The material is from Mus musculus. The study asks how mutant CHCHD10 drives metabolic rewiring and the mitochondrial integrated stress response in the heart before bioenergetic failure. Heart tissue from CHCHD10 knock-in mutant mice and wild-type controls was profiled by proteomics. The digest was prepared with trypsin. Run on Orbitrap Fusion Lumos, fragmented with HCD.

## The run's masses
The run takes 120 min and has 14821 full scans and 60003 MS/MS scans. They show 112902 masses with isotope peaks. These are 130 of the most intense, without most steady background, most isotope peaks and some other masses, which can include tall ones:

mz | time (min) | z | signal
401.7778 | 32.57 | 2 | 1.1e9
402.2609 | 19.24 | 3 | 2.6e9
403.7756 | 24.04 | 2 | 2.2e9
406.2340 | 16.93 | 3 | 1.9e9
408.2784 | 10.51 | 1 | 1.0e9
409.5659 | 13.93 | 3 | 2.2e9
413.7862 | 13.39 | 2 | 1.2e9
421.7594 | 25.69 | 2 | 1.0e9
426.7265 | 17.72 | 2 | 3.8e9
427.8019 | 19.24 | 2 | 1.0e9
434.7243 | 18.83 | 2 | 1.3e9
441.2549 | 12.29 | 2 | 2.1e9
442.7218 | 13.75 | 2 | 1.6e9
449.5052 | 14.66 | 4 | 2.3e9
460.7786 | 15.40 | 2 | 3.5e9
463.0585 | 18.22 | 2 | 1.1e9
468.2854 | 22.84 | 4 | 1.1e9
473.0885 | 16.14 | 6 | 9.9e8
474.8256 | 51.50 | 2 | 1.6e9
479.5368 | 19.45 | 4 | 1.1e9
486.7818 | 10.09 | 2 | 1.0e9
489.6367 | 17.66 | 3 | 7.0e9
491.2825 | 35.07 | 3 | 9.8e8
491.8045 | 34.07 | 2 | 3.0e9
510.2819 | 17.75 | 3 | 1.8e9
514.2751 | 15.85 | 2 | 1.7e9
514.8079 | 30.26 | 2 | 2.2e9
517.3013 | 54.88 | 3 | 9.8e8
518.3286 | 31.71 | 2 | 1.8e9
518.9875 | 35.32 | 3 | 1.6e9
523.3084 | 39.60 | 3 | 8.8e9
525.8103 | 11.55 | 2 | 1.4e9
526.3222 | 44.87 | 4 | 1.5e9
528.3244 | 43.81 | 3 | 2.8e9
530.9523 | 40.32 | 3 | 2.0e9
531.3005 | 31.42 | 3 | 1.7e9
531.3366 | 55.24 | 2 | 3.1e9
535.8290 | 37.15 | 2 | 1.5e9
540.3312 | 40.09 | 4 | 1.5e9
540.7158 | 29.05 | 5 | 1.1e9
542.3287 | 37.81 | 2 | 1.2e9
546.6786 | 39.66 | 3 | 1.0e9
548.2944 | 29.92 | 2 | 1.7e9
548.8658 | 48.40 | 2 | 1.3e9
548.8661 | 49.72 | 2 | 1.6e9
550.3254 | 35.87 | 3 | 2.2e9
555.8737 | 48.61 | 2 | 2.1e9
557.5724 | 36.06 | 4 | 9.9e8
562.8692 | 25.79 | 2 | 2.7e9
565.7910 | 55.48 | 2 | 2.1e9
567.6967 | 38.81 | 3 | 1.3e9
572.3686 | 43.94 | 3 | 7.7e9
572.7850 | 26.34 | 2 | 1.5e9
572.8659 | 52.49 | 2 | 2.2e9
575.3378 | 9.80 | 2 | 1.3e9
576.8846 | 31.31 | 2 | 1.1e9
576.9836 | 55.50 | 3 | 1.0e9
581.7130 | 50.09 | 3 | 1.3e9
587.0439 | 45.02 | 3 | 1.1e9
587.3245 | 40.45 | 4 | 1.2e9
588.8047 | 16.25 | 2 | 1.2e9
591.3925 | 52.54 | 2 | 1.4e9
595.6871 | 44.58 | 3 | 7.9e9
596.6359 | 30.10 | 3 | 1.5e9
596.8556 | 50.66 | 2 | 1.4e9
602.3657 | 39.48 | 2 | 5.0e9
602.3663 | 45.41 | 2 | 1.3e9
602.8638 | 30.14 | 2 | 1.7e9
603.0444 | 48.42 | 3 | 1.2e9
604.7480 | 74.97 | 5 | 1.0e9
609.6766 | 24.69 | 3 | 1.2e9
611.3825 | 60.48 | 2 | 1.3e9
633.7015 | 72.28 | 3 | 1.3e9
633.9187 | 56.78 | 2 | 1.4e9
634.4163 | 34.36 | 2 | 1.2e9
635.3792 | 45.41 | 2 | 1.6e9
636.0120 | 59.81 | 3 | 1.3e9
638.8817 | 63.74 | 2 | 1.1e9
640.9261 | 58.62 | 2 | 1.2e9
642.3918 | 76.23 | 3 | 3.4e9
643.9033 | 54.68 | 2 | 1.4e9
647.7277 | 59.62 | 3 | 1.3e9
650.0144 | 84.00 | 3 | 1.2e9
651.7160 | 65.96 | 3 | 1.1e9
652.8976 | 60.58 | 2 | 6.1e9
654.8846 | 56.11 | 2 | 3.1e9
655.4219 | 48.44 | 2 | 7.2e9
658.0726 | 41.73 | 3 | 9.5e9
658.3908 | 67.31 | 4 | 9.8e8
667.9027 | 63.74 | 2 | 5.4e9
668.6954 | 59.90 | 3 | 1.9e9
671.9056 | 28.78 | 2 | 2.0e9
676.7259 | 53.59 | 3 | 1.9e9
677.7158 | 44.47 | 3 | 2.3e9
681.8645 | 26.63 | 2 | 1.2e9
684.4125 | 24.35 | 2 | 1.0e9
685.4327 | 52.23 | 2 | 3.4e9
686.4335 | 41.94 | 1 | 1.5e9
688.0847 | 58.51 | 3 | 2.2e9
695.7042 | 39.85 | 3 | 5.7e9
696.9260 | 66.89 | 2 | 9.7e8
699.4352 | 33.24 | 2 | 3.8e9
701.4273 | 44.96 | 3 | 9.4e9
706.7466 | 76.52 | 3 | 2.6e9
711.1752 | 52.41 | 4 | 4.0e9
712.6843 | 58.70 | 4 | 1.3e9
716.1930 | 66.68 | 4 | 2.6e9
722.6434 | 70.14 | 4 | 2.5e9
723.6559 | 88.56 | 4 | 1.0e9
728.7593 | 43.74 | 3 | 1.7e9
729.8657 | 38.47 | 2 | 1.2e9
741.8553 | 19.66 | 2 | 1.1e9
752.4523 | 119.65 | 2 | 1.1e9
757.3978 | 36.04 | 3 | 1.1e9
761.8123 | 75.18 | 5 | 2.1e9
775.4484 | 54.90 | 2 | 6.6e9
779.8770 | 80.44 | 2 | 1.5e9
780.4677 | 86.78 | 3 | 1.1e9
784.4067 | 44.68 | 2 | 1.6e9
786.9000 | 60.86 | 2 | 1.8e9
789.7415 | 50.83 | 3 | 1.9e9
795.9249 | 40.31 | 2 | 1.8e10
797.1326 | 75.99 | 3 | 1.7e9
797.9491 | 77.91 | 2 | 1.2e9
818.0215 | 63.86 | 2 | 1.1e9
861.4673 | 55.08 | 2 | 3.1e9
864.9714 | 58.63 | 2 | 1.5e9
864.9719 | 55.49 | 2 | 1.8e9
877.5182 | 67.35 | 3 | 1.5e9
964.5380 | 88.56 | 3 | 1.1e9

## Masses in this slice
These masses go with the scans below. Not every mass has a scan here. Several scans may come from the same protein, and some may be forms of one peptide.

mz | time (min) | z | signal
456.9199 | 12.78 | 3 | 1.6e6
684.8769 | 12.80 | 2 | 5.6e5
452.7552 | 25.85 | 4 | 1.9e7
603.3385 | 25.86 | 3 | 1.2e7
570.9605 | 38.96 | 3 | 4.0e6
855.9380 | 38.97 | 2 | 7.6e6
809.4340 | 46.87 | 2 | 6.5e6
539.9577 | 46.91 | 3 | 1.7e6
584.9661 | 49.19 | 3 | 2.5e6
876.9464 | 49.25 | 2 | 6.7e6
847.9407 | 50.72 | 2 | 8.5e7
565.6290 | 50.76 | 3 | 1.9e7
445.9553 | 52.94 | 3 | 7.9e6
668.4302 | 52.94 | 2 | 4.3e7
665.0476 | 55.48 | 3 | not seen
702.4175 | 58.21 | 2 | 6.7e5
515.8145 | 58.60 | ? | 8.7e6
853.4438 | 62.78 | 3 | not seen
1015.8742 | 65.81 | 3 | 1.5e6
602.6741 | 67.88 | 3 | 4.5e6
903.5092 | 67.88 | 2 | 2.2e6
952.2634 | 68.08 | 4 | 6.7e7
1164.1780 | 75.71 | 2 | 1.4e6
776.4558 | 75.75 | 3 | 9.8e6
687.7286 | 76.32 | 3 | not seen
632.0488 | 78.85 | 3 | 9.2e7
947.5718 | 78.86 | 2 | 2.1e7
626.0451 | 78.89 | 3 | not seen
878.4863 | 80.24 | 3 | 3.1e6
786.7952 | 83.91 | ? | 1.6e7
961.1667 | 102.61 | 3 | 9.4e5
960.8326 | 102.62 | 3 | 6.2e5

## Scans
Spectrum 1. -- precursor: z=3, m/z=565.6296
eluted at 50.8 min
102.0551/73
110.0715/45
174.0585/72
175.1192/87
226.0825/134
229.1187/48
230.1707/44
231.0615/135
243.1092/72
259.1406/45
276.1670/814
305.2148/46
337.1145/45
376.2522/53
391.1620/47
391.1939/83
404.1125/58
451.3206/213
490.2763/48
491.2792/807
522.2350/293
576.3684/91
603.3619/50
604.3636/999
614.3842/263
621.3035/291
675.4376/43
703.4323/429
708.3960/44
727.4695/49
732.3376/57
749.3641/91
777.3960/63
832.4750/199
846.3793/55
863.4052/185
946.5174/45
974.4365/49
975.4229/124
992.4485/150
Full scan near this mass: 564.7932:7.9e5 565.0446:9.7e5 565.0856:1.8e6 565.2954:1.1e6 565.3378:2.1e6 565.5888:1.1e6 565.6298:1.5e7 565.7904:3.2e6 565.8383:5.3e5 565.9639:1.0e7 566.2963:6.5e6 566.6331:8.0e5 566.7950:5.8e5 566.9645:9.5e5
Interpretation: (tmtpro)-ADIVENQVMDTR
Confidence: 99%
Ion assignments:
mz,ion
175.1192,y_1+
276.1670,y_2+
391.1939,y_3+
522.2350,y_4+
621.3035,y_5+
749.3641,y_6+
863.4052,y_7+
992.4485,y_8+
376.2522,b_1+
491.2792,b_2+
604.3636,b_3+
703.4323,b_4+
832.4750,b_5+
946.5174,b_6+
259.1406,y_2-NH3+
732.3376,y_6-NH3+
846.3793,y_7-NH3+
974.4365,y_8-H2O+
975.4229,y_8-NH3+
576.3684,a_3+
675.4376,a_4+
229.1187,int(DI)
243.1092,int(NQ)
102.0551,imm(E)
305.2148,intact tag

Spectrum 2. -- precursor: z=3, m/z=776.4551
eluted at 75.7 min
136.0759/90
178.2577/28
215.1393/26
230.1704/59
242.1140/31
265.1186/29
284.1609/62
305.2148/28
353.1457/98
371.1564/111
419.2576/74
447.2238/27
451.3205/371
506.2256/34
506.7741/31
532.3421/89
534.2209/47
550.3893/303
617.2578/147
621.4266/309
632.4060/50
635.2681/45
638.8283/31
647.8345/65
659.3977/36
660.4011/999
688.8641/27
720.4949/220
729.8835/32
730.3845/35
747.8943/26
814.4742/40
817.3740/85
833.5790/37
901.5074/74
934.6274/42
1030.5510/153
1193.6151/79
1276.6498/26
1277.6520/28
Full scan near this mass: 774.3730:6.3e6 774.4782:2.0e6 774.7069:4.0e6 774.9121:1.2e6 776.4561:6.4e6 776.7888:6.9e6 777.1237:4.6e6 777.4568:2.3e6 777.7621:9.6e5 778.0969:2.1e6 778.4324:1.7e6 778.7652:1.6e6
Interpretation: (tmtpro)-NLQPGSEYTVTLVAVK(tmtpro)
Confidence: 99%
Ion assignments:
mz,ion
451.3205,y_1+
550.3893,y_2+
621.4266,y_3+
720.4949,y_4+
833.5790,y_5+
934.6274,y_6+
419.2576,b_1+
532.3421,b_2+
660.4011,b_3+
814.4742,b_5+
901.5074,b_6+
1030.5510,b_7+
1193.6151,b_8+
1276.6498,b_9-H2O+
632.4060,a_3+
215.1393,int(TL)
242.1140,int(PGS)
265.1186,int(YT)
371.1564,int(PGSE)
534.2209,int(PGSEY)
635.2681,int(PGSEYT)
136.0759,imm(Y)
305.2148,intact tag
1277.6520,b_9-H2O+ iso1

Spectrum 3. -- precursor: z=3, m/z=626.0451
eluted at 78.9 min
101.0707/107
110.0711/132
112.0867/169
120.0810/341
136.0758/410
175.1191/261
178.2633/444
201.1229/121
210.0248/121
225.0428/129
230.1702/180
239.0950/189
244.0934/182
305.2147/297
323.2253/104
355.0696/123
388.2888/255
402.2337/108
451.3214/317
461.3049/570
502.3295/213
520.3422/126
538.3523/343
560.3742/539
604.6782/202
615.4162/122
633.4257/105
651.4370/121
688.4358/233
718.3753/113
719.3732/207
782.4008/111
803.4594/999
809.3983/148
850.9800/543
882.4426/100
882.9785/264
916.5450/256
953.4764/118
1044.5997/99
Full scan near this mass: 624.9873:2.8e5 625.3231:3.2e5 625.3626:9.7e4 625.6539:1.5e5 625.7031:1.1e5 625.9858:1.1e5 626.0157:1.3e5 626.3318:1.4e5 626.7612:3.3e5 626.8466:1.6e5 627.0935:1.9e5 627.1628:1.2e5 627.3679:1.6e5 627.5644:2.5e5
Interpretation: no reliable match

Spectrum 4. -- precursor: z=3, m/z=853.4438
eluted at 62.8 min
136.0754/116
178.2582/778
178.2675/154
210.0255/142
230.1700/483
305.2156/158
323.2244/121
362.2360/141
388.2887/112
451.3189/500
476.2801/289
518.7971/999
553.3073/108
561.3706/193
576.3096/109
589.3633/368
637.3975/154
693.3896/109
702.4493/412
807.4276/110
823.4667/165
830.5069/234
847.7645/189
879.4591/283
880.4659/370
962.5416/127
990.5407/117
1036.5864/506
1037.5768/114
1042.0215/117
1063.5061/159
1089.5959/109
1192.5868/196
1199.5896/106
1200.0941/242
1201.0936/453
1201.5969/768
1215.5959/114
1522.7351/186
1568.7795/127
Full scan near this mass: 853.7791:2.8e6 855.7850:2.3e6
Interpretation: (tmtpro)-GNLLQC(cam)VC(cam)TGN(deam)GRGEWK(tmtpro)
Confidence: 99%
Ion assignments:
mz,ion
451.3189,y_1+
637.3975,y_2+
823.4667,y_4+
1036.5864,y_6+
518.7971,y_6++
576.3096,y_7++
1568.7795,y_11+
1042.0215,y_15++
362.2360,b_1+
476.2801,b_2+
589.3633,b_3+
702.4493,b_4+
830.5069,b_5+
990.5407,b_6+
1089.5959,b_7+
1522.7351,b_11+
962.5416,y_5-NH3+
561.3706,a_3+
847.7645,precursor-NH3+++
305.2156,intact tag

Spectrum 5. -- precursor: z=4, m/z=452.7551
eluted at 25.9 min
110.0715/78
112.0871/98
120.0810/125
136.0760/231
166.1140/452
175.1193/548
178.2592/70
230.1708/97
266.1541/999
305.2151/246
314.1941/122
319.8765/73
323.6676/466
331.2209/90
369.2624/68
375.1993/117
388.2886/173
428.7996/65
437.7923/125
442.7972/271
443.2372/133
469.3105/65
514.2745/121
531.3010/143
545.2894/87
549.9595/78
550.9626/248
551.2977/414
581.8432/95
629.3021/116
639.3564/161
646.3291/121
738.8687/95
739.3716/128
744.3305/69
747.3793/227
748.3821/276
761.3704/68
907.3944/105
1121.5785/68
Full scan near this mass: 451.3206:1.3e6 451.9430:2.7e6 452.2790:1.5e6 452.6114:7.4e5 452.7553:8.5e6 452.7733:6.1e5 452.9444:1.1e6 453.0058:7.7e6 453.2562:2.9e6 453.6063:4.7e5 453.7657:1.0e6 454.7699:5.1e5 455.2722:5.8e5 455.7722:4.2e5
Interpretation: (tmtpro)-FK(tmtpro)YDDAERR
Confidence: 99%
Ion assignments:
mz,ion
175.1193,y_1+
331.2209,y_2+
166.1140,y_2++
531.3010,y_4+
266.1541,y_4++
646.3291,y_5+
323.6676,y_5++
442.7972,b_2++
581.8432,b_4++
639.3564,b_5++
314.1941,y_2-NH3+
443.2372,y_3-NH3+
514.2745,y_4-NH3+
629.3021,y_5-NH3+
744.3305,y_6-NH3+
907.3944,y_7-NH3+
112.0871,imm(R-NH3)
120.0810,imm(F)
136.0760,imm(Y)
305.2151,intact tag

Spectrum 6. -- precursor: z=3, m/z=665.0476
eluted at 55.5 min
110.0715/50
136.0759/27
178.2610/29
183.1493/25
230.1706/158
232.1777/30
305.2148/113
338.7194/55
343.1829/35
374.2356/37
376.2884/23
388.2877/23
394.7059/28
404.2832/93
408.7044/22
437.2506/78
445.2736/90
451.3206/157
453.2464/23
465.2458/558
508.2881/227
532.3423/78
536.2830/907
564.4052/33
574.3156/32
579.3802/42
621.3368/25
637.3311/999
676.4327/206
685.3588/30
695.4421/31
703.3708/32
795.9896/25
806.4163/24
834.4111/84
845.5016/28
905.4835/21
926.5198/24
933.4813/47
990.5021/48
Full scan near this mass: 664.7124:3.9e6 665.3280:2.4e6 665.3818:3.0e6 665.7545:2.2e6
Interpretation: (tmtpro)-VVIDNVHGC(cam)PFK(tmtpro)
Confidence: 70%
Not ruled out: (tmtpro)-AHSSM(ox)VGVNLPQK(tmtpro) isolated at M+1 (15%); other (15%)
Ion assignments for the first candidate:
mz,ion
451.3206,y_1+
695.4421,y_3+
404.2832,b_1+
845.5016,b_5+
376.2884,a_1+
110.0715,imm(H)
305.2148,intact tag

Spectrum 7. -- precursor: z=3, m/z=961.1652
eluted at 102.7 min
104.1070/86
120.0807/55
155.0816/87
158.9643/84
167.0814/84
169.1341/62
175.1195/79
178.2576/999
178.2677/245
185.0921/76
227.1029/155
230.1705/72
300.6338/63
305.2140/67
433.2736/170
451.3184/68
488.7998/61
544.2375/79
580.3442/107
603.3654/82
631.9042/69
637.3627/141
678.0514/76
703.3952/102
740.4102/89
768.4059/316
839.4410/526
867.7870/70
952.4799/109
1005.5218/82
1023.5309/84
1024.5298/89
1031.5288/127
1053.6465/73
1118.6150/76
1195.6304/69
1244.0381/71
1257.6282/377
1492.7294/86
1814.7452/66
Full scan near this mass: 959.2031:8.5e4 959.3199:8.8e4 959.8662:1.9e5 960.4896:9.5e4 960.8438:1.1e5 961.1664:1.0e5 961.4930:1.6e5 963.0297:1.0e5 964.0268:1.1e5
Interpretation: (tmtpro)-QFGMAPSIGPVSFPEAQEGLMGIGR isolated at M+1
Confidence: 90%
Ion assignments:
mz,ion
175.1195,y_1+
703.3952,y_7+
1031.5288,y_10+
1257.6282,y_12+
433.2736,b_1+
580.3442,b_2+
637.3627,b_3+
768.4059,b_4+
839.4410,b_5+
1023.5309,b_7+
1005.5218,b_7-H2O+
1118.6150,b_8-H2O+
740.4102,a_4+
155.0816,int(GP)
167.0814,int(PS-H2O)
185.0921,int(PS)
227.1029,int(PE)
120.0807,imm(F)
305.2140,intact tag
1024.5298,b_7+ iso1

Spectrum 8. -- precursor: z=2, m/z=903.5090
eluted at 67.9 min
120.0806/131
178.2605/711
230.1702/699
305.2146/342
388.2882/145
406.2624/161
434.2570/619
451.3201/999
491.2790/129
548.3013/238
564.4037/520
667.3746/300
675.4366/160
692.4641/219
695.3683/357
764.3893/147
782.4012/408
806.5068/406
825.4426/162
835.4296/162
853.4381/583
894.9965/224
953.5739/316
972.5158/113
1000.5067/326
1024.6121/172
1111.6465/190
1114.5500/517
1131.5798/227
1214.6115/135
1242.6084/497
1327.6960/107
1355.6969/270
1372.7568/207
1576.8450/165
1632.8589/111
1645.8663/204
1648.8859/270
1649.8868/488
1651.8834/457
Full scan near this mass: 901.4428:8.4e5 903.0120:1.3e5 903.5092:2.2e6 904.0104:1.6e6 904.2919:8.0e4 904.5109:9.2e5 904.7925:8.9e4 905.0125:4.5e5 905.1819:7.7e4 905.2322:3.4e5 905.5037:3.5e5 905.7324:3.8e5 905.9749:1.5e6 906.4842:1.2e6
Interpretation: (tmtpro)-EGGFSAFNQLK(tmtpro)
Confidence: 99%
Ion assignments:
mz,ion
451.3201,y_1+
564.4037,y_2+
692.4641,y_3+
806.5068,y_4+
953.5739,y_5+
1024.6121,y_6+
1111.6465,y_7+
1372.7568,y_10+
434.2570,b_1+
491.2790,b_2+
548.3013,b_3+
695.3683,b_4+
782.4012,b_5+
853.4381,b_6+
1000.5067,b_7+
1114.5500,b_8+
1242.6084,b_9+
1355.6969,b_10+
675.4366,y_3-NH3+
764.3893,b_5-H2O+
835.4296,b_6-H2O+
406.2624,a_1+
667.3746,a_4+
825.4426,a_6+
972.5158,a_7+
1214.6115,a_9+
1327.6960,a_10+
894.9965,precursor-NH3++
120.0806,imm(F)
305.2146,intact tag

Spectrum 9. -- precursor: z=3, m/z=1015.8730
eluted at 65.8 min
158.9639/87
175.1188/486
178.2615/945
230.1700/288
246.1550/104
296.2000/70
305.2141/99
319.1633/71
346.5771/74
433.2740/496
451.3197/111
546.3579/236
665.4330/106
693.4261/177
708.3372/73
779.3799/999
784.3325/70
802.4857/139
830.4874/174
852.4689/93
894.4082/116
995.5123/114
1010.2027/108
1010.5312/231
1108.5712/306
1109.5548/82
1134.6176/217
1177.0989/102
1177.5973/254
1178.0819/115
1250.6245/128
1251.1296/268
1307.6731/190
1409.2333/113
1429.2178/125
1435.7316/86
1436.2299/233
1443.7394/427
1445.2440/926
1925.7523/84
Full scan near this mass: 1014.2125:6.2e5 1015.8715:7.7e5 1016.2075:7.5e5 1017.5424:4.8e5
Interpretation: (tmtpro)-QLFHPEQLITGK(tmtpro)EDAANNYAR, carrying a sodium ion in place of a proton (+21.982 Da) at an undetermined site
Confidence: 90%
Ion assignments:
mz,ion
175.1188,y_1+
246.1550,y_2+
708.3372,y_6+
779.3799,y_7+
894.4082,y_8+
995.5123,y_15++
1108.5712,y_17++
1177.0989,y_18++
1250.6245,y_19++
433.2740,b_1+
546.3579,b_2+
693.4261,b_3+
830.4874,b_4+
1436.2299,b_20++
665.4330,a_3+
802.4857,a_4+
1010.2027,precursor-NH3+++
305.2141,intact tag
1010.5312,precursor-NH3+++ iso1
1177.5973,y_18++ iso1
1251.1296,y_19++ iso1

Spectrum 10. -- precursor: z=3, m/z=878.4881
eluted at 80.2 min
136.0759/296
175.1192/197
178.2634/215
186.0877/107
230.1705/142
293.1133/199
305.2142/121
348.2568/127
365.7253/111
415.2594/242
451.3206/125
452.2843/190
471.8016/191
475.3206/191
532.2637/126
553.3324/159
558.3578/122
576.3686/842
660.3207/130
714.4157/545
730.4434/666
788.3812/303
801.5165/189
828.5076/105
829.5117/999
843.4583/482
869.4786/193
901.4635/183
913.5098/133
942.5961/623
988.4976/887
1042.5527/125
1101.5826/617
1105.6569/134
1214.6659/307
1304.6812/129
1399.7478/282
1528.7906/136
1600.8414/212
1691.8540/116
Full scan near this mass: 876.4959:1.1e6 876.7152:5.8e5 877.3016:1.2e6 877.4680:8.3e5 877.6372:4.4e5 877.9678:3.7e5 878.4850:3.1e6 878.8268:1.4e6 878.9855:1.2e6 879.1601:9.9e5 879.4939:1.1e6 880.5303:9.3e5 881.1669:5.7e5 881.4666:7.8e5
Interpretation: (tmtpro)-GLTPGVIYEGQLISIQQYGHR
Confidence: 99%
Ion assignments:
mz,ion
175.1192,y_1+
532.2637,y_4+
660.3207,y_5+
788.3812,y_6+
901.4635,y_7+
988.4976,y_8+
1101.5826,y_9+
1214.6659,y_10+
1399.7478,y_12+
1528.7906,y_13+
1691.8540,y_14+
475.3206,b_2+
576.3686,b_3+
730.4434,b_5+
829.5117,b_6+
942.5961,b_7+
1105.6569,b_8+
558.3578,b_3-H2O+
801.5165,a_6+
186.0877,int(GQ)
293.1133,int(YE)
136.0759,imm(Y)
305.2142,intact tag

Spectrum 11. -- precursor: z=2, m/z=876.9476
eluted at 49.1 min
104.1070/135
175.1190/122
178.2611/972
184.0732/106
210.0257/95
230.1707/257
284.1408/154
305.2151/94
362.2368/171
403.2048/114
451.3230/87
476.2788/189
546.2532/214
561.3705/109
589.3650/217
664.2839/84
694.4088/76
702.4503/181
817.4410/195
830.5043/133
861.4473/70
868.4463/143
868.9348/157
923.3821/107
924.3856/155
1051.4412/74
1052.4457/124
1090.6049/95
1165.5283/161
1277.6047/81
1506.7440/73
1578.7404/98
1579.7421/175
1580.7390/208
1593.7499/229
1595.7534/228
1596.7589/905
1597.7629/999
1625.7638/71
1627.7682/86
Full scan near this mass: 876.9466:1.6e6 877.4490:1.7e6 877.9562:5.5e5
Against scan 4, this peptide measures about 805.43 Da lighter. The peaks in common include scan 4's b_1+, b_2+, b_3+, b_4+ and b_5+.
Interpretation: (tmtpro)-GNLLQC(cam)VC(cam)TGNGR
Confidence: 99%
Ion assignments:
mz,ion
175.1190,y_1+
403.2048,y_4+
664.2839,y_6+
923.3821,y_8+
1051.4412,y_9+
1277.6047,y_11+
362.2368,b_1+
476.2788,b_2+
589.3650,b_3+
702.4503,b_4+
830.5043,b_5+
561.3705,a_3+
305.2151,intact tag

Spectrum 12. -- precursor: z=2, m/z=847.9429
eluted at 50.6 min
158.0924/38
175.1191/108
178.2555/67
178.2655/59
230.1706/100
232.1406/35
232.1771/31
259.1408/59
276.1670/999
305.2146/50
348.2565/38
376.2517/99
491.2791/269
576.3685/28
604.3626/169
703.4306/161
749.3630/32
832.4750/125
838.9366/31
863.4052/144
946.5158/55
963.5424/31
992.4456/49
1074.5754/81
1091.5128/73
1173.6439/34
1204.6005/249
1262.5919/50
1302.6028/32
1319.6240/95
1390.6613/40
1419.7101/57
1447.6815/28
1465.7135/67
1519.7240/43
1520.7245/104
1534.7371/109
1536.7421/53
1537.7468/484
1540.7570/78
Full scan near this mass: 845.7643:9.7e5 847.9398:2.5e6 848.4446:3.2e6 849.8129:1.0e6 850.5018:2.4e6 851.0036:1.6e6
Same neutral mass as scan 1, in a different charge state and at about the same time. Shared peaks include that scan's b_4+, b_5+, b_6+, y_1+, y_2+, y_6+, y_7+ and y_8+.
Interpretation: (tmtpro)-ADIVENQVMDTR
Confidence: 99%
Ion assignments:
mz,ion
175.1191,y_1+
276.1670,y_2+
749.3630,y_6+
863.4052,y_7+
992.4456,y_8+
1091.5128,y_9+
1204.6005,y_10+
1319.6240,y_11+
376.2517,b_1+
491.2791,b_2+
604.3626,b_3+
703.4306,b_4+
832.4750,b_5+
946.5158,b_6+
1074.5754,b_7+
1173.6439,b_8+
1419.7101,b_10+
158.0924,y_1-NH3+
259.1408,y_2-NH3+
1302.6028,y_11-NH3+
348.2565,a_1+
576.3685,a_3+
838.9366,precursor-H2O++
305.2146,intact tag

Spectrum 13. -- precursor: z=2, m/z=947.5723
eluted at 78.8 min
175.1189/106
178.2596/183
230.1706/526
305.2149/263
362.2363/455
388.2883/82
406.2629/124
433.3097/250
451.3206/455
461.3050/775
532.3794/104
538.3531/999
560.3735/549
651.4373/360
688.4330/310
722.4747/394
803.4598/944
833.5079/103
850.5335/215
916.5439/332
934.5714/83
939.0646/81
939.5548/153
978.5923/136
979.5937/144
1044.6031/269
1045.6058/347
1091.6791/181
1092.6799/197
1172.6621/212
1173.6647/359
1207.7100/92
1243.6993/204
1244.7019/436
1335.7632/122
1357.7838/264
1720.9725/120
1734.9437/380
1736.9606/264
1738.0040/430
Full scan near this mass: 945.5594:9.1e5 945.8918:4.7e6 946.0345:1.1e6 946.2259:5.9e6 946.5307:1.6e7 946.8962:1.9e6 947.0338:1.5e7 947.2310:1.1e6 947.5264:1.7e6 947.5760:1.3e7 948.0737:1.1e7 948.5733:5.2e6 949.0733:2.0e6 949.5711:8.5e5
Interpretation: (tmtpro)-GVVQDLQQAISK(tmtpro)
Confidence: 99%
Ion assignments:
mz,ion
451.3206,y_1+
538.3531,y_2+
651.4373,y_3+
722.4747,y_4+
850.5335,y_5+
978.5923,y_6+
1091.6791,y_7+
362.2363,b_1+
461.3050,b_2+
560.3735,b_3+
688.4330,b_4+
803.4598,b_5+
916.5439,b_6+
1044.6031,b_7+
1172.6621,b_8+
1243.6993,b_9+
833.5079,y_5-NH3+
433.3097,a_2+
532.3794,a_3+
305.2149,intact tag
979.5937,y_6+ iso1
1045.6058,b_7+ iso1
1092.6799,y_7+ iso1

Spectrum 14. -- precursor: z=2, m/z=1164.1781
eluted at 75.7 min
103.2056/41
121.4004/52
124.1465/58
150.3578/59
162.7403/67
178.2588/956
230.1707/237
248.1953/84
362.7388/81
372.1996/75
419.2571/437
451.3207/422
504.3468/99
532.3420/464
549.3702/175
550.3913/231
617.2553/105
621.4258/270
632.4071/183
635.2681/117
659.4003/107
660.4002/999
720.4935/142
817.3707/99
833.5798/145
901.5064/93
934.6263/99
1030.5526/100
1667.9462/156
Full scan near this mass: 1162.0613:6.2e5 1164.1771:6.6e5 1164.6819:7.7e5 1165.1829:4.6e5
Same neutral mass as scan 2, at another charge and at about the same time. Shared peaks include that scan's b_6+, b_7+, y_1+, y_2+, y_3+, y_4+, y_5+ and y_6+.
Interpretation: (tmtpro)-NLQPGSEYTVTLVAVK(tmtpro)
Confidence: 99%
Ion assignments:
mz,ion
451.3207,y_1+
550.3913,y_2+
621.4258,y_3+
720.4935,y_4+
833.5798,y_5+
934.6263,y_6+
1667.9462,y_13+
419.2571,b_1+
532.3420,b_2+
660.4002,b_3+
901.5064,b_6+
1030.5526,b_7+
504.3468,a_2+
632.4071,a_3+
635.2681,int(PGSEYT)

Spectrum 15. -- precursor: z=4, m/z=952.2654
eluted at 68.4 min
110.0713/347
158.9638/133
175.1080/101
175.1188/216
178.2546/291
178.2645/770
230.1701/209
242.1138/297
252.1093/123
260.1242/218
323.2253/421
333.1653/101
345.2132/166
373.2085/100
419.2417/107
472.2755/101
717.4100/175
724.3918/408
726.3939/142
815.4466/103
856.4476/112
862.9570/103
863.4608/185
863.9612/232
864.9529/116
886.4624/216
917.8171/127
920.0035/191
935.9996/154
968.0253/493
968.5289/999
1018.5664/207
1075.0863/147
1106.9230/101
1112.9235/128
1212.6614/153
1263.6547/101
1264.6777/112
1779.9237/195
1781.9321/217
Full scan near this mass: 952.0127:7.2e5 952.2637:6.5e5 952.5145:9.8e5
Interpretation: unassigned

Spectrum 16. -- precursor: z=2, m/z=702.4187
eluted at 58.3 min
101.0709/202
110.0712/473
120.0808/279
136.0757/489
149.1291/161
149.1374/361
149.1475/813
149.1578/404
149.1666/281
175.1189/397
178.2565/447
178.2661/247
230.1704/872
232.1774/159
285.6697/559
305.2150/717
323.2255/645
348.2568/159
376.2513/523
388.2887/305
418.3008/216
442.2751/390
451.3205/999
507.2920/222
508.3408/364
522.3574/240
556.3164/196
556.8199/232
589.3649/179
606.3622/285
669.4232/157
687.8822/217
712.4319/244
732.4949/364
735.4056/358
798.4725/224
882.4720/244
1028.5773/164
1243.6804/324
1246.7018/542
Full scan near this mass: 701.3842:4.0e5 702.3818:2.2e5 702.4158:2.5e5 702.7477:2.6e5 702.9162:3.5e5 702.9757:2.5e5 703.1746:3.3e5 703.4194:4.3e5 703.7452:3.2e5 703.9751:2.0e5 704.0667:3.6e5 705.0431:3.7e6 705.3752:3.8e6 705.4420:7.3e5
Interpretation: (tmtpro)-AMVEFAK(tmtpro)
Confidence: 99%
Ion assignments:
mz,ion
451.3205,y_1+
522.3574,y_2+
669.4232,y_3+
798.4725,y_4+
1028.5773,y_6+
376.2513,b_1+
507.2920,b_2+
606.3622,b_3+
735.4056,b_4+
882.4720,b_5+
348.2568,a_1+
120.0808,imm(F)
305.2150,intact tag

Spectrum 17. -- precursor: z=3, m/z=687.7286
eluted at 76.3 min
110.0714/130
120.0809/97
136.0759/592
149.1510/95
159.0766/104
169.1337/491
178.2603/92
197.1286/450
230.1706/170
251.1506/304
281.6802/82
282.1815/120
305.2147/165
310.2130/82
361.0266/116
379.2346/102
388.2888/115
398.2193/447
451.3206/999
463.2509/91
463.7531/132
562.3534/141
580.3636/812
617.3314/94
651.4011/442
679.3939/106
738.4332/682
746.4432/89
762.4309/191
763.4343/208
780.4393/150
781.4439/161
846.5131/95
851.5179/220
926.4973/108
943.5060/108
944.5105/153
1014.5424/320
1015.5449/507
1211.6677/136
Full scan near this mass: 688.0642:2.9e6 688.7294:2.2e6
Interpretation: IHFPLATYAPVISAEK(tmtpro)
Confidence: 99%
Ion assignments:
mz,ion
451.3206,y_1+
580.3636,y_2+
651.4011,y_3+
738.4332,y_4+
851.5179,y_5+
251.1506,b_2+
398.2193,b_3+
679.3939,b_6+
780.4393,b_7+
943.5060,b_8+
1014.5424,b_9+
562.3534,y_2-H2O+
281.6802,y_2-H2O++
762.4309,b_7-H2O+
463.2509,b_8-H2O++
159.0766,int(SA)
169.1337,int(PV-CO)
197.1286,int(PV)
282.1815,int(PLA)
310.2130,int(PVI)
617.3314,int(PLATYA)
110.0714,imm(H)
120.0809,imm(F)
136.0759,imm(Y)
305.2147,intact tag

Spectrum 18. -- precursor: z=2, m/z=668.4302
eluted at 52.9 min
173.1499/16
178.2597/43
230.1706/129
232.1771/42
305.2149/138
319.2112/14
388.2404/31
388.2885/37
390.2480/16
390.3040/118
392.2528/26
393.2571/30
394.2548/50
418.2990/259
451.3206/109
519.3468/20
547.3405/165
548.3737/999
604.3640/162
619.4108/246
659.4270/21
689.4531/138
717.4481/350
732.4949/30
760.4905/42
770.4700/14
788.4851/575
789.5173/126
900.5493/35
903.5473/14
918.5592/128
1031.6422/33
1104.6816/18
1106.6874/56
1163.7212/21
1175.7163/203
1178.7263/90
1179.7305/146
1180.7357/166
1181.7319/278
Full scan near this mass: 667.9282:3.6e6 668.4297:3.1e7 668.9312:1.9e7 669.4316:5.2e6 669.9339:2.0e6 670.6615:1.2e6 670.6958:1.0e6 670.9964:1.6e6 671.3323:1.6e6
Interpretation: (tmtpro)-IEGLAPK(tmtpro)
Confidence: 99%
Ion assignments:
mz,ion
451.3206,y_1+
548.3737,y_2+
619.4108,y_3+
732.4949,y_4+
789.5173,y_5+
918.5592,y_6+
418.2990,b_1+
547.3405,b_2+
604.3640,b_3+
717.4481,b_4+
788.4851,b_5+
900.5493,y_6-H2O+
770.4700,b_5-H2O+
390.3040,a_1+
519.3468,a_2+
689.4531,a_4+
760.4905,a_5+
659.4270,precursor-H2O++
305.2149,intact tag

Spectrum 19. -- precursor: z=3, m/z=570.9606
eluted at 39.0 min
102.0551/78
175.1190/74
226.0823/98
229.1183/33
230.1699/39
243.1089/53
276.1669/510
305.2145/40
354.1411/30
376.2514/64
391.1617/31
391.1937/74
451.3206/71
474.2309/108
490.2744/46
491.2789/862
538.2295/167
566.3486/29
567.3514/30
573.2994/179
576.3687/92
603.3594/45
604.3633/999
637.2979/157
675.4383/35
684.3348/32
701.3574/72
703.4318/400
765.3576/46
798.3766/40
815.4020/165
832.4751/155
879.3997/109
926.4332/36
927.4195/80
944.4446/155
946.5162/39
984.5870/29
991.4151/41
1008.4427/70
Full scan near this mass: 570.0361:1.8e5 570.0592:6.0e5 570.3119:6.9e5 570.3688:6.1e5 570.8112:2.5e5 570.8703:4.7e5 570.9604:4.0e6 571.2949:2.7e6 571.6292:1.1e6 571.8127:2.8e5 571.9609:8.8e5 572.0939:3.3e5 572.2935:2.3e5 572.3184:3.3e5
Relative to scan 12, this peptide measures about 15.99 Da heavier. Shared peaks include that scan's b_1+, b_2+, b_3+, b_4+, b_5+, b_6+, y_1+ and y_2+. Moved by the same mass: scan 12's y_6+ to 765.3576, y_7+ to 879.3997, y_8+ to 1008.4427.
Interpretation: (tmtpro)-ADIVENQVM(ox)DTR
Confidence: 99%
Ion assignments:
mz,ion
175.1190,y_1+
276.1669,y_2+
391.1937,y_3+
538.2295,y_4+
637.2979,y_5+
765.3576,y_6+
879.3997,y_7+
1008.4427,y_8+
376.2514,b_1+
491.2789,b_2+
604.3633,b_3+
703.4318,b_4+
832.4751,b_5+
946.5162,b_6+
474.2309,y_4-CH4SO+
573.2994,y_5-CH4SO+
701.3574,y_6-CH4SO+
815.4020,y_7-CH4SO+
944.4446,y_8-CH4SO+
991.4151,y_8-NH3+
576.3687,a_3+
675.4383,a_4+
229.1183,int(DI)
243.1089,int(NQ)
102.0551,imm(E)
305.2145,intact tag

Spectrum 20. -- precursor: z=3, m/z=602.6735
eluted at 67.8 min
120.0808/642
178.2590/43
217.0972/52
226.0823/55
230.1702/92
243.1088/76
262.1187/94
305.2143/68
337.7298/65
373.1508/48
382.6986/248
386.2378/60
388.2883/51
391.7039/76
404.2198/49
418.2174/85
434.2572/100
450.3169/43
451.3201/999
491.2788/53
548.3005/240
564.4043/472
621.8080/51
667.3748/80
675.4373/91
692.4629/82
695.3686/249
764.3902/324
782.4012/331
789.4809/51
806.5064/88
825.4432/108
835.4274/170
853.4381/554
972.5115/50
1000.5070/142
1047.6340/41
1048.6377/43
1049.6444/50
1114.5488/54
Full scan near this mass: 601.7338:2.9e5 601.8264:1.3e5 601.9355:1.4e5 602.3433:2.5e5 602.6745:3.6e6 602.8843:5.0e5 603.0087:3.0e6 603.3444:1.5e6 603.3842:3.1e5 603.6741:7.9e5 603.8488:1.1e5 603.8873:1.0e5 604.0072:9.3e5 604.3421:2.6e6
The same neutral mass as scan 8, at another charge and at about the same time. Shared peaks include scan 8's b_5+, b_6+, b_7+, b_8+, y_1+, y_2+, y_3+ and y_4+.
Interpretation: (tmtpro)-EGGFSAFNQLK(tmtpro)
Confidence: 99%
Ion assignments:
mz,ion
451.3201,y_1+
564.4043,y_2+
692.4629,y_3+
806.5064,y_4+
434.2572,b_1+
491.2788,b_2+
548.3005,b_3+
695.3686,b_4+
782.4012,b_5+
853.4381,b_6+
1000.5070,b_7+
1114.5488,b_8+
675.4373,y_3-NH3+
789.4809,y_4-NH3+
764.3902,b_5-H2O+
835.4274,b_6-H2O+
667.3748,a_4+
825.4432,a_6+
972.5115,a_7+
243.1088,int(NQ)
262.1187,int(FN)
120.0808,imm(F)
305.2143,intact tag

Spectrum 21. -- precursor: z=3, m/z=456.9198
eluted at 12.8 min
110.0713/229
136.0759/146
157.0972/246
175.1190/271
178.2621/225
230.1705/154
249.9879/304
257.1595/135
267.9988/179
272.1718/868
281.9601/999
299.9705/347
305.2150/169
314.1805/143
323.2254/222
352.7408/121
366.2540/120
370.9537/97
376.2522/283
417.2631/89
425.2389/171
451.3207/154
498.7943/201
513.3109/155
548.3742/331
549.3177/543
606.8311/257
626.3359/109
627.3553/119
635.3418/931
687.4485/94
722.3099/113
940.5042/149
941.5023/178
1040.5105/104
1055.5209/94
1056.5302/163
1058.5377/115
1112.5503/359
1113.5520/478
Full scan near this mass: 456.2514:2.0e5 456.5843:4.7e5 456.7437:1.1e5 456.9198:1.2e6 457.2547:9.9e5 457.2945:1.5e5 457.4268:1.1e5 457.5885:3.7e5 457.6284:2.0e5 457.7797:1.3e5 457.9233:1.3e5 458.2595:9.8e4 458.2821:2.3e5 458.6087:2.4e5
Interpretation: VGDTYERPK(tmtpro)
Confidence: 99%
Ion assignments:
mz,ion
451.3207,y_1+
548.3742,y_2+
352.7408,y_3++
417.2631,y_4++
498.7943,y_5++
549.3177,y_6++
606.8311,y_7++
635.3418,y_8++
157.0972,b_2+
687.4485,y_3-NH3+
626.3359,y_8-H2O++
136.0759,imm(Y)
305.2150,intact tag

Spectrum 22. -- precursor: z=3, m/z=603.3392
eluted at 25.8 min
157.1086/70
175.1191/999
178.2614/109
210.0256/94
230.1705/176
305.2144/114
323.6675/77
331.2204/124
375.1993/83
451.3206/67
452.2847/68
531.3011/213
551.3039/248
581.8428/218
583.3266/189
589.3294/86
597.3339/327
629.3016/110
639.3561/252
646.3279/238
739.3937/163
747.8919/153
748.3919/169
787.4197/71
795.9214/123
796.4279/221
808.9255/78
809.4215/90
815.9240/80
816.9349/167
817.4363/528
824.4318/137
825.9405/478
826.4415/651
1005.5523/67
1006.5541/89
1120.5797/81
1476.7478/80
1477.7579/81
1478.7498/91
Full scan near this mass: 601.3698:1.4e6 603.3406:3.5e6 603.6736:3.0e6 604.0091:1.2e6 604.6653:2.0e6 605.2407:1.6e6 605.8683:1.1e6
Same neutral mass as scan 5, in a different charge state and at about the same time. Recurring here: that scan's b_4++, b_5++, y_1+, y_2+, y_4+, y_5+ and y_5++.
Interpretation: (tmtpro)-FK(tmtpro)YDDAERR
Confidence: 99%
Ion assignments:
mz,ion
175.1191,y_1+
331.2204,y_2+
531.3011,y_4+
646.3279,y_5+
323.6675,y_5++
452.2847,b_1+
581.8428,b_4++
639.3561,b_5++
739.3937,b_7++
157.1086,y_1-H2O+
629.3016,y_5-NH3+
808.9255,b_8-NH3++
597.3339,precursor-H2O+++
305.2144,intact tag
809.4215,b_8-NH3++ iso1

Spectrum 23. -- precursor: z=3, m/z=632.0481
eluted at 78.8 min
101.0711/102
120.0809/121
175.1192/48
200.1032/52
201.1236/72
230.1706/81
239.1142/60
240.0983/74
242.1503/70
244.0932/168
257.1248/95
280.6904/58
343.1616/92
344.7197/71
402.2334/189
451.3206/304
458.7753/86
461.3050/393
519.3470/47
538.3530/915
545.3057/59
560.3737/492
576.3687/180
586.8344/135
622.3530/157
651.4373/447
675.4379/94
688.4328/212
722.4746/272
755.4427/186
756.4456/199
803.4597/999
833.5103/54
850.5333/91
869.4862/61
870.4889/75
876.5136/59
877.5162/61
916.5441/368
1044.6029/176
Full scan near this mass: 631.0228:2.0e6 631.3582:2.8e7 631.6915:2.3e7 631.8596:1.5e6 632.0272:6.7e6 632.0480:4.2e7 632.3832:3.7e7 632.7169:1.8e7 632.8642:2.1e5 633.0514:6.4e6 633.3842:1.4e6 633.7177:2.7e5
The same neutral mass as scan 13, at another charge and at about the same time. Recurring here: that scan's b_5+, b_6+, b_7+, y_1+, y_2+, y_3+, y_4+ and y_5+.
Interpretation: (tmtpro)-GVVQDLQQAISK(tmtpro)
Confidence: 99%
Ion assignments:
mz,ion
451.3206,y_1+
538.3530,y_2+
651.4373,y_3+
722.4746,y_4+
850.5333,y_5+
461.3050,b_2+
560.3737,b_3+
688.4328,b_4+
803.4597,b_5+
916.5441,b_6+
1044.6029,b_7+
833.5103,y_5-NH3+
200.1032,int(QA)
201.1236,int(IS)
242.1503,int(LQ)
244.0932,int(QD)
257.1248,int(QQ)
343.1616,int(VQD)
101.0711,imm(Q)
Probable co-eluting peptide: (tmtpro)-TIGVSNFNPLQIER [z=3] - y_1+ 175.1192, b_2+ 519.3470, y_4+ 545.3057, b_3+ 576.3687, b_4+ 675.4379, y_6+ 755.4427, y_7+ 869.4862, b_6+ 876.5136

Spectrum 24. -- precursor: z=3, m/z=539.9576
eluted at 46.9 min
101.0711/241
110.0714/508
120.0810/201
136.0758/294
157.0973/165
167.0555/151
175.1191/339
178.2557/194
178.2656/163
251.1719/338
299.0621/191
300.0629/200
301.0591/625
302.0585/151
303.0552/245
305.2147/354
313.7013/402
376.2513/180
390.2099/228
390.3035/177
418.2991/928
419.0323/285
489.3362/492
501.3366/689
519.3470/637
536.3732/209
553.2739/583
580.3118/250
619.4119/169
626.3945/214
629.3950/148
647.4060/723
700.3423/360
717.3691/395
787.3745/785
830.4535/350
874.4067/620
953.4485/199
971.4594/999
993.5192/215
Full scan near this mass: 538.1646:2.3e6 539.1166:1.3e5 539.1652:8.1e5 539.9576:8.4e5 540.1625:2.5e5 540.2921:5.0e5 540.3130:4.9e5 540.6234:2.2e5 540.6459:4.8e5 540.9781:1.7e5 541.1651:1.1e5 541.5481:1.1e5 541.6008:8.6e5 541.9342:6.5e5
Interpretation: (tmtpro)-LTQPSSFYSQR
Confidence: 99%
Ion assignments:
mz,ion
175.1191,y_1+
390.2099,y_3+
553.2739,y_4+
700.3423,y_5+
787.3745,y_6+
874.4067,y_7+
971.4594,y_8+
418.2991,b_1+
519.3470,b_2+
647.4060,b_3+
953.4485,y_8-H2O+
501.3366,b_2-H2O+
629.3950,b_3-H2O+
390.3035,a_1+
619.4119,a_3+
101.0711,imm(Q)
120.0810,imm(F)
136.0758,imm(Y)
305.2147,intact tag

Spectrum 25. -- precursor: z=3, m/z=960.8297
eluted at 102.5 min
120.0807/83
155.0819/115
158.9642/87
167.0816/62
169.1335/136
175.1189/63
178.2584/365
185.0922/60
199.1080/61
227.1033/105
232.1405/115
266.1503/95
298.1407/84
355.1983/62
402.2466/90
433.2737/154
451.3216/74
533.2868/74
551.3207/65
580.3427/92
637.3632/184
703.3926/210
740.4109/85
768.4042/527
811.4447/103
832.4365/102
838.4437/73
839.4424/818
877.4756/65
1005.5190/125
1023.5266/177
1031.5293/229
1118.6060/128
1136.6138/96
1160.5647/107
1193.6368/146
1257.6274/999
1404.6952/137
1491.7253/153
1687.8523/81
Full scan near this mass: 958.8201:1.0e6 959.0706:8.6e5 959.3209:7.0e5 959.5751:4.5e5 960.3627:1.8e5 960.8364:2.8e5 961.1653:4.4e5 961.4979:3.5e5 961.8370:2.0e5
Interpretation: (tmtpro)-QFGMAPSIGPVSFPEAQEGLMGIGR
Confidence: 99%
Ion assignments:
mz,ion
175.1189,y_1+
232.1405,y_2+
402.2466,y_4+
533.2868,y_5+
703.3926,y_7+
832.4365,y_8+
1031.5293,y_10+
1160.5647,y_11+
1257.6274,y_12+
1404.6952,y_13+
1491.7253,y_14+
1687.8523,y_16+
433.2737,b_1+
580.3427,b_2+
637.3632,b_3+
768.4042,b_4+
839.4424,b_5+
1023.5266,b_7+
1136.6138,b_8+
1193.6368,b_9+
1005.5190,b_7-H2O+
1118.6060,b_8-H2O+
740.4109,a_4+
811.4447,a_5+
155.0819,int(GP)
167.0816,int(PS-H2O)
185.0922,int(PS)
199.1080,int(PE-CO)
227.1033,int(PE)
298.1407,int(PEA)
355.1983,int(PSIG)
551.3207,int(PSIGPV)
120.0807,imm(F)

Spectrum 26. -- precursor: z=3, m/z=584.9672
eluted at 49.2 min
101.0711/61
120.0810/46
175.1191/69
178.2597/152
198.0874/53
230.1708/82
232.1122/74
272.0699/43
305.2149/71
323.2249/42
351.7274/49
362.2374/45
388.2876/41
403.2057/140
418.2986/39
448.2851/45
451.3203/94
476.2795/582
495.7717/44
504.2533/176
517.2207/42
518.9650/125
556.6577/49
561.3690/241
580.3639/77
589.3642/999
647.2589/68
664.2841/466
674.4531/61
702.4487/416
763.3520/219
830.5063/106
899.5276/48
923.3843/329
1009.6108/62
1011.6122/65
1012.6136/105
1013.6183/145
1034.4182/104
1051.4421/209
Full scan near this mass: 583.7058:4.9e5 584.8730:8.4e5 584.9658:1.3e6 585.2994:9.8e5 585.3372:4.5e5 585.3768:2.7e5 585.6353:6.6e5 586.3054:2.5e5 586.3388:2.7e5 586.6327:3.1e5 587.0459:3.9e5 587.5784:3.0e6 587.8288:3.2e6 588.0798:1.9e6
The same neutral mass as scan 11, in a different charge state and at about the same time. Shared peaks include that scan's b_3+, b_4+, b_5+, y_1+, y_4+, y_6+, y_8+ and y_9+.
Interpretation: (tmtpro)-GNLLQC(cam)VC(cam)TGNGR
Confidence: 99%
Ion assignments:
mz,ion
175.1191,y_1+
403.2057,y_4+
504.2533,y_5+
664.2841,y_6+
763.3520,y_7+
923.3843,y_8+
1051.4421,y_9+
362.2374,b_1+
476.2795,b_2+
589.3642,b_3+
702.4487,b_4+
830.5063,b_5+
647.2589,y_6-NH3+
1034.4182,y_9-NH3+
517.2207,y_9-H2O++
448.2851,a_2+
561.3690,a_3+
674.4531,a_4+
101.0711,imm(Q)
305.2149,intact tag

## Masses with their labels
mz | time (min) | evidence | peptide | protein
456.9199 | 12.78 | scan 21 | VGDTYERPK(tmtpro) | Fn1
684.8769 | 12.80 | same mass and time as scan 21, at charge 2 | VGDTYERPK(tmtpro) | Fn1
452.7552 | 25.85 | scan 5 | (tmtpro)-FK(tmtpro)YDDAERR | Eef1d
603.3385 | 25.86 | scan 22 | (tmtpro)-FK(tmtpro)YDDAERR | Eef1d
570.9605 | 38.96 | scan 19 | (tmtpro)-ADIVENQVM(ox)DTR | Gstm1
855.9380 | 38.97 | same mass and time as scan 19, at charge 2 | (tmtpro)-ADIVENQVM(ox)DTR | Gstm1
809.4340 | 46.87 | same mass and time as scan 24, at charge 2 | (tmtpro)-LTQPSSFYSQR | Spg7
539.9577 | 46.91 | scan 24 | (tmtpro)-LTQPSSFYSQR | Spg7
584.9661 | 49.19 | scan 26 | (tmtpro)-GNLLQC(cam)VC(cam)TGNGR | Fn1
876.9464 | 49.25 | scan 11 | (tmtpro)-GNLLQC(cam)VC(cam)TGNGR | Fn1
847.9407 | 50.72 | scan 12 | (tmtpro)-ADIVENQVMDTR | Gstm1
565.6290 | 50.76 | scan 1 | (tmtpro)-ADIVENQVMDTR | Gstm1
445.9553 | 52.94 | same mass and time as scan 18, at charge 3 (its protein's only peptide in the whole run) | (tmtpro)-IEGLAPK(tmtpro) | Tomm5 (or a close relative) (rests on one peptide)
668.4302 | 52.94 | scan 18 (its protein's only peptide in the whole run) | (tmtpro)-IEGLAPK(tmtpro) | Tomm5 (or a close relative) (rests on one peptide)
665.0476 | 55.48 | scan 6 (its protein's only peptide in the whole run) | (tmtpro)-VVIDNVHGC(cam)PFK(tmtpro) (uncertain) | Fastkd2, if the peptide is right (rests on one peptide)
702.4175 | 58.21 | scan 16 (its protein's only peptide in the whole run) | (tmtpro)-AMVEFAK(tmtpro) | Nsmce2 (rests on one peptide)
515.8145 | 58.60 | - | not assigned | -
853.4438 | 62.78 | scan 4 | (tmtpro)-GNLLQC(cam)VC(cam)TGN(deam)GRGEWK(tmtpro) | Fn1
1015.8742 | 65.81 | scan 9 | (tmtpro)-QLFHPEQLITGK(tmtpro)EDAANNYAR with a sodium ion in place of a proton (+21.982 Da); the site is not settled | Tuba1a (or a close relative)
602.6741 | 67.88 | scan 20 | (tmtpro)-EGGFSAFNQLK(tmtpro) | Spg7
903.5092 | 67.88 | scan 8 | (tmtpro)-EGGFSAFNQLK(tmtpro) | Spg7
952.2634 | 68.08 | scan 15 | not assigned | -
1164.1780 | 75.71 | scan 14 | (tmtpro)-NLQPGSEYTVTLVAVK(tmtpro) | Fn1
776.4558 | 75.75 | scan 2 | (tmtpro)-NLQPGSEYTVTLVAVK(tmtpro) | Fn1
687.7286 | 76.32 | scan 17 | IHFPLATYAPVISAEK(tmtpro) | Tuba1a (or a close relative)
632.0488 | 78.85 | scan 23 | (tmtpro)-GVVQDLQQAISK(tmtpro) | Eef1d
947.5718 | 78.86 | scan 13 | (tmtpro)-GVVQDLQQAISK(tmtpro) | Eef1d
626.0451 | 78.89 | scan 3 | not assigned | -
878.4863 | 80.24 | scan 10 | (tmtpro)-GLTPGVIYEGQLISIQQYGHR | Fn1
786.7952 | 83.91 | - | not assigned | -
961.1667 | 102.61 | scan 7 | (tmtpro)-QFGMAPSIGPVSFPEAQEGLMGIGR isolated at M+1 | Spg7
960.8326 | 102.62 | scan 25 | (tmtpro)-QFGMAPSIGPVSFPEAQEGLMGIGR | Spg7

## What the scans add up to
- Scans 2, 4, 10, 11, 14, 21 and 26: 5 peptides of Fibronectin (Fn1, P11276). These scans cover residues 109-117, 254-270, 670-690 and 1054-1069 of its 2477 residues.
- Scans 5, 13, 22 and 23: 2 peptides of Elongation factor 1-delta (Eef1d, P57776). These scans cover residues 16-24 and 96-107 of its 281 residues.
- Scans 7, 8, 20, 24 and 25: 3 peptides of Mitochondrial inner membrane m-AAA protease component paraplegin (Spg7, Q3ULF4). These scans cover residues 281-291, 498-508 and 664-688 of its 781 residues.
- Scans 9 and 17: 2 peptides of Tubulin alpha-1A chain (Tuba1a, P68369). These scans cover residues 85-105 and 265-280 of its 451 residues. Each could also come from a close relative.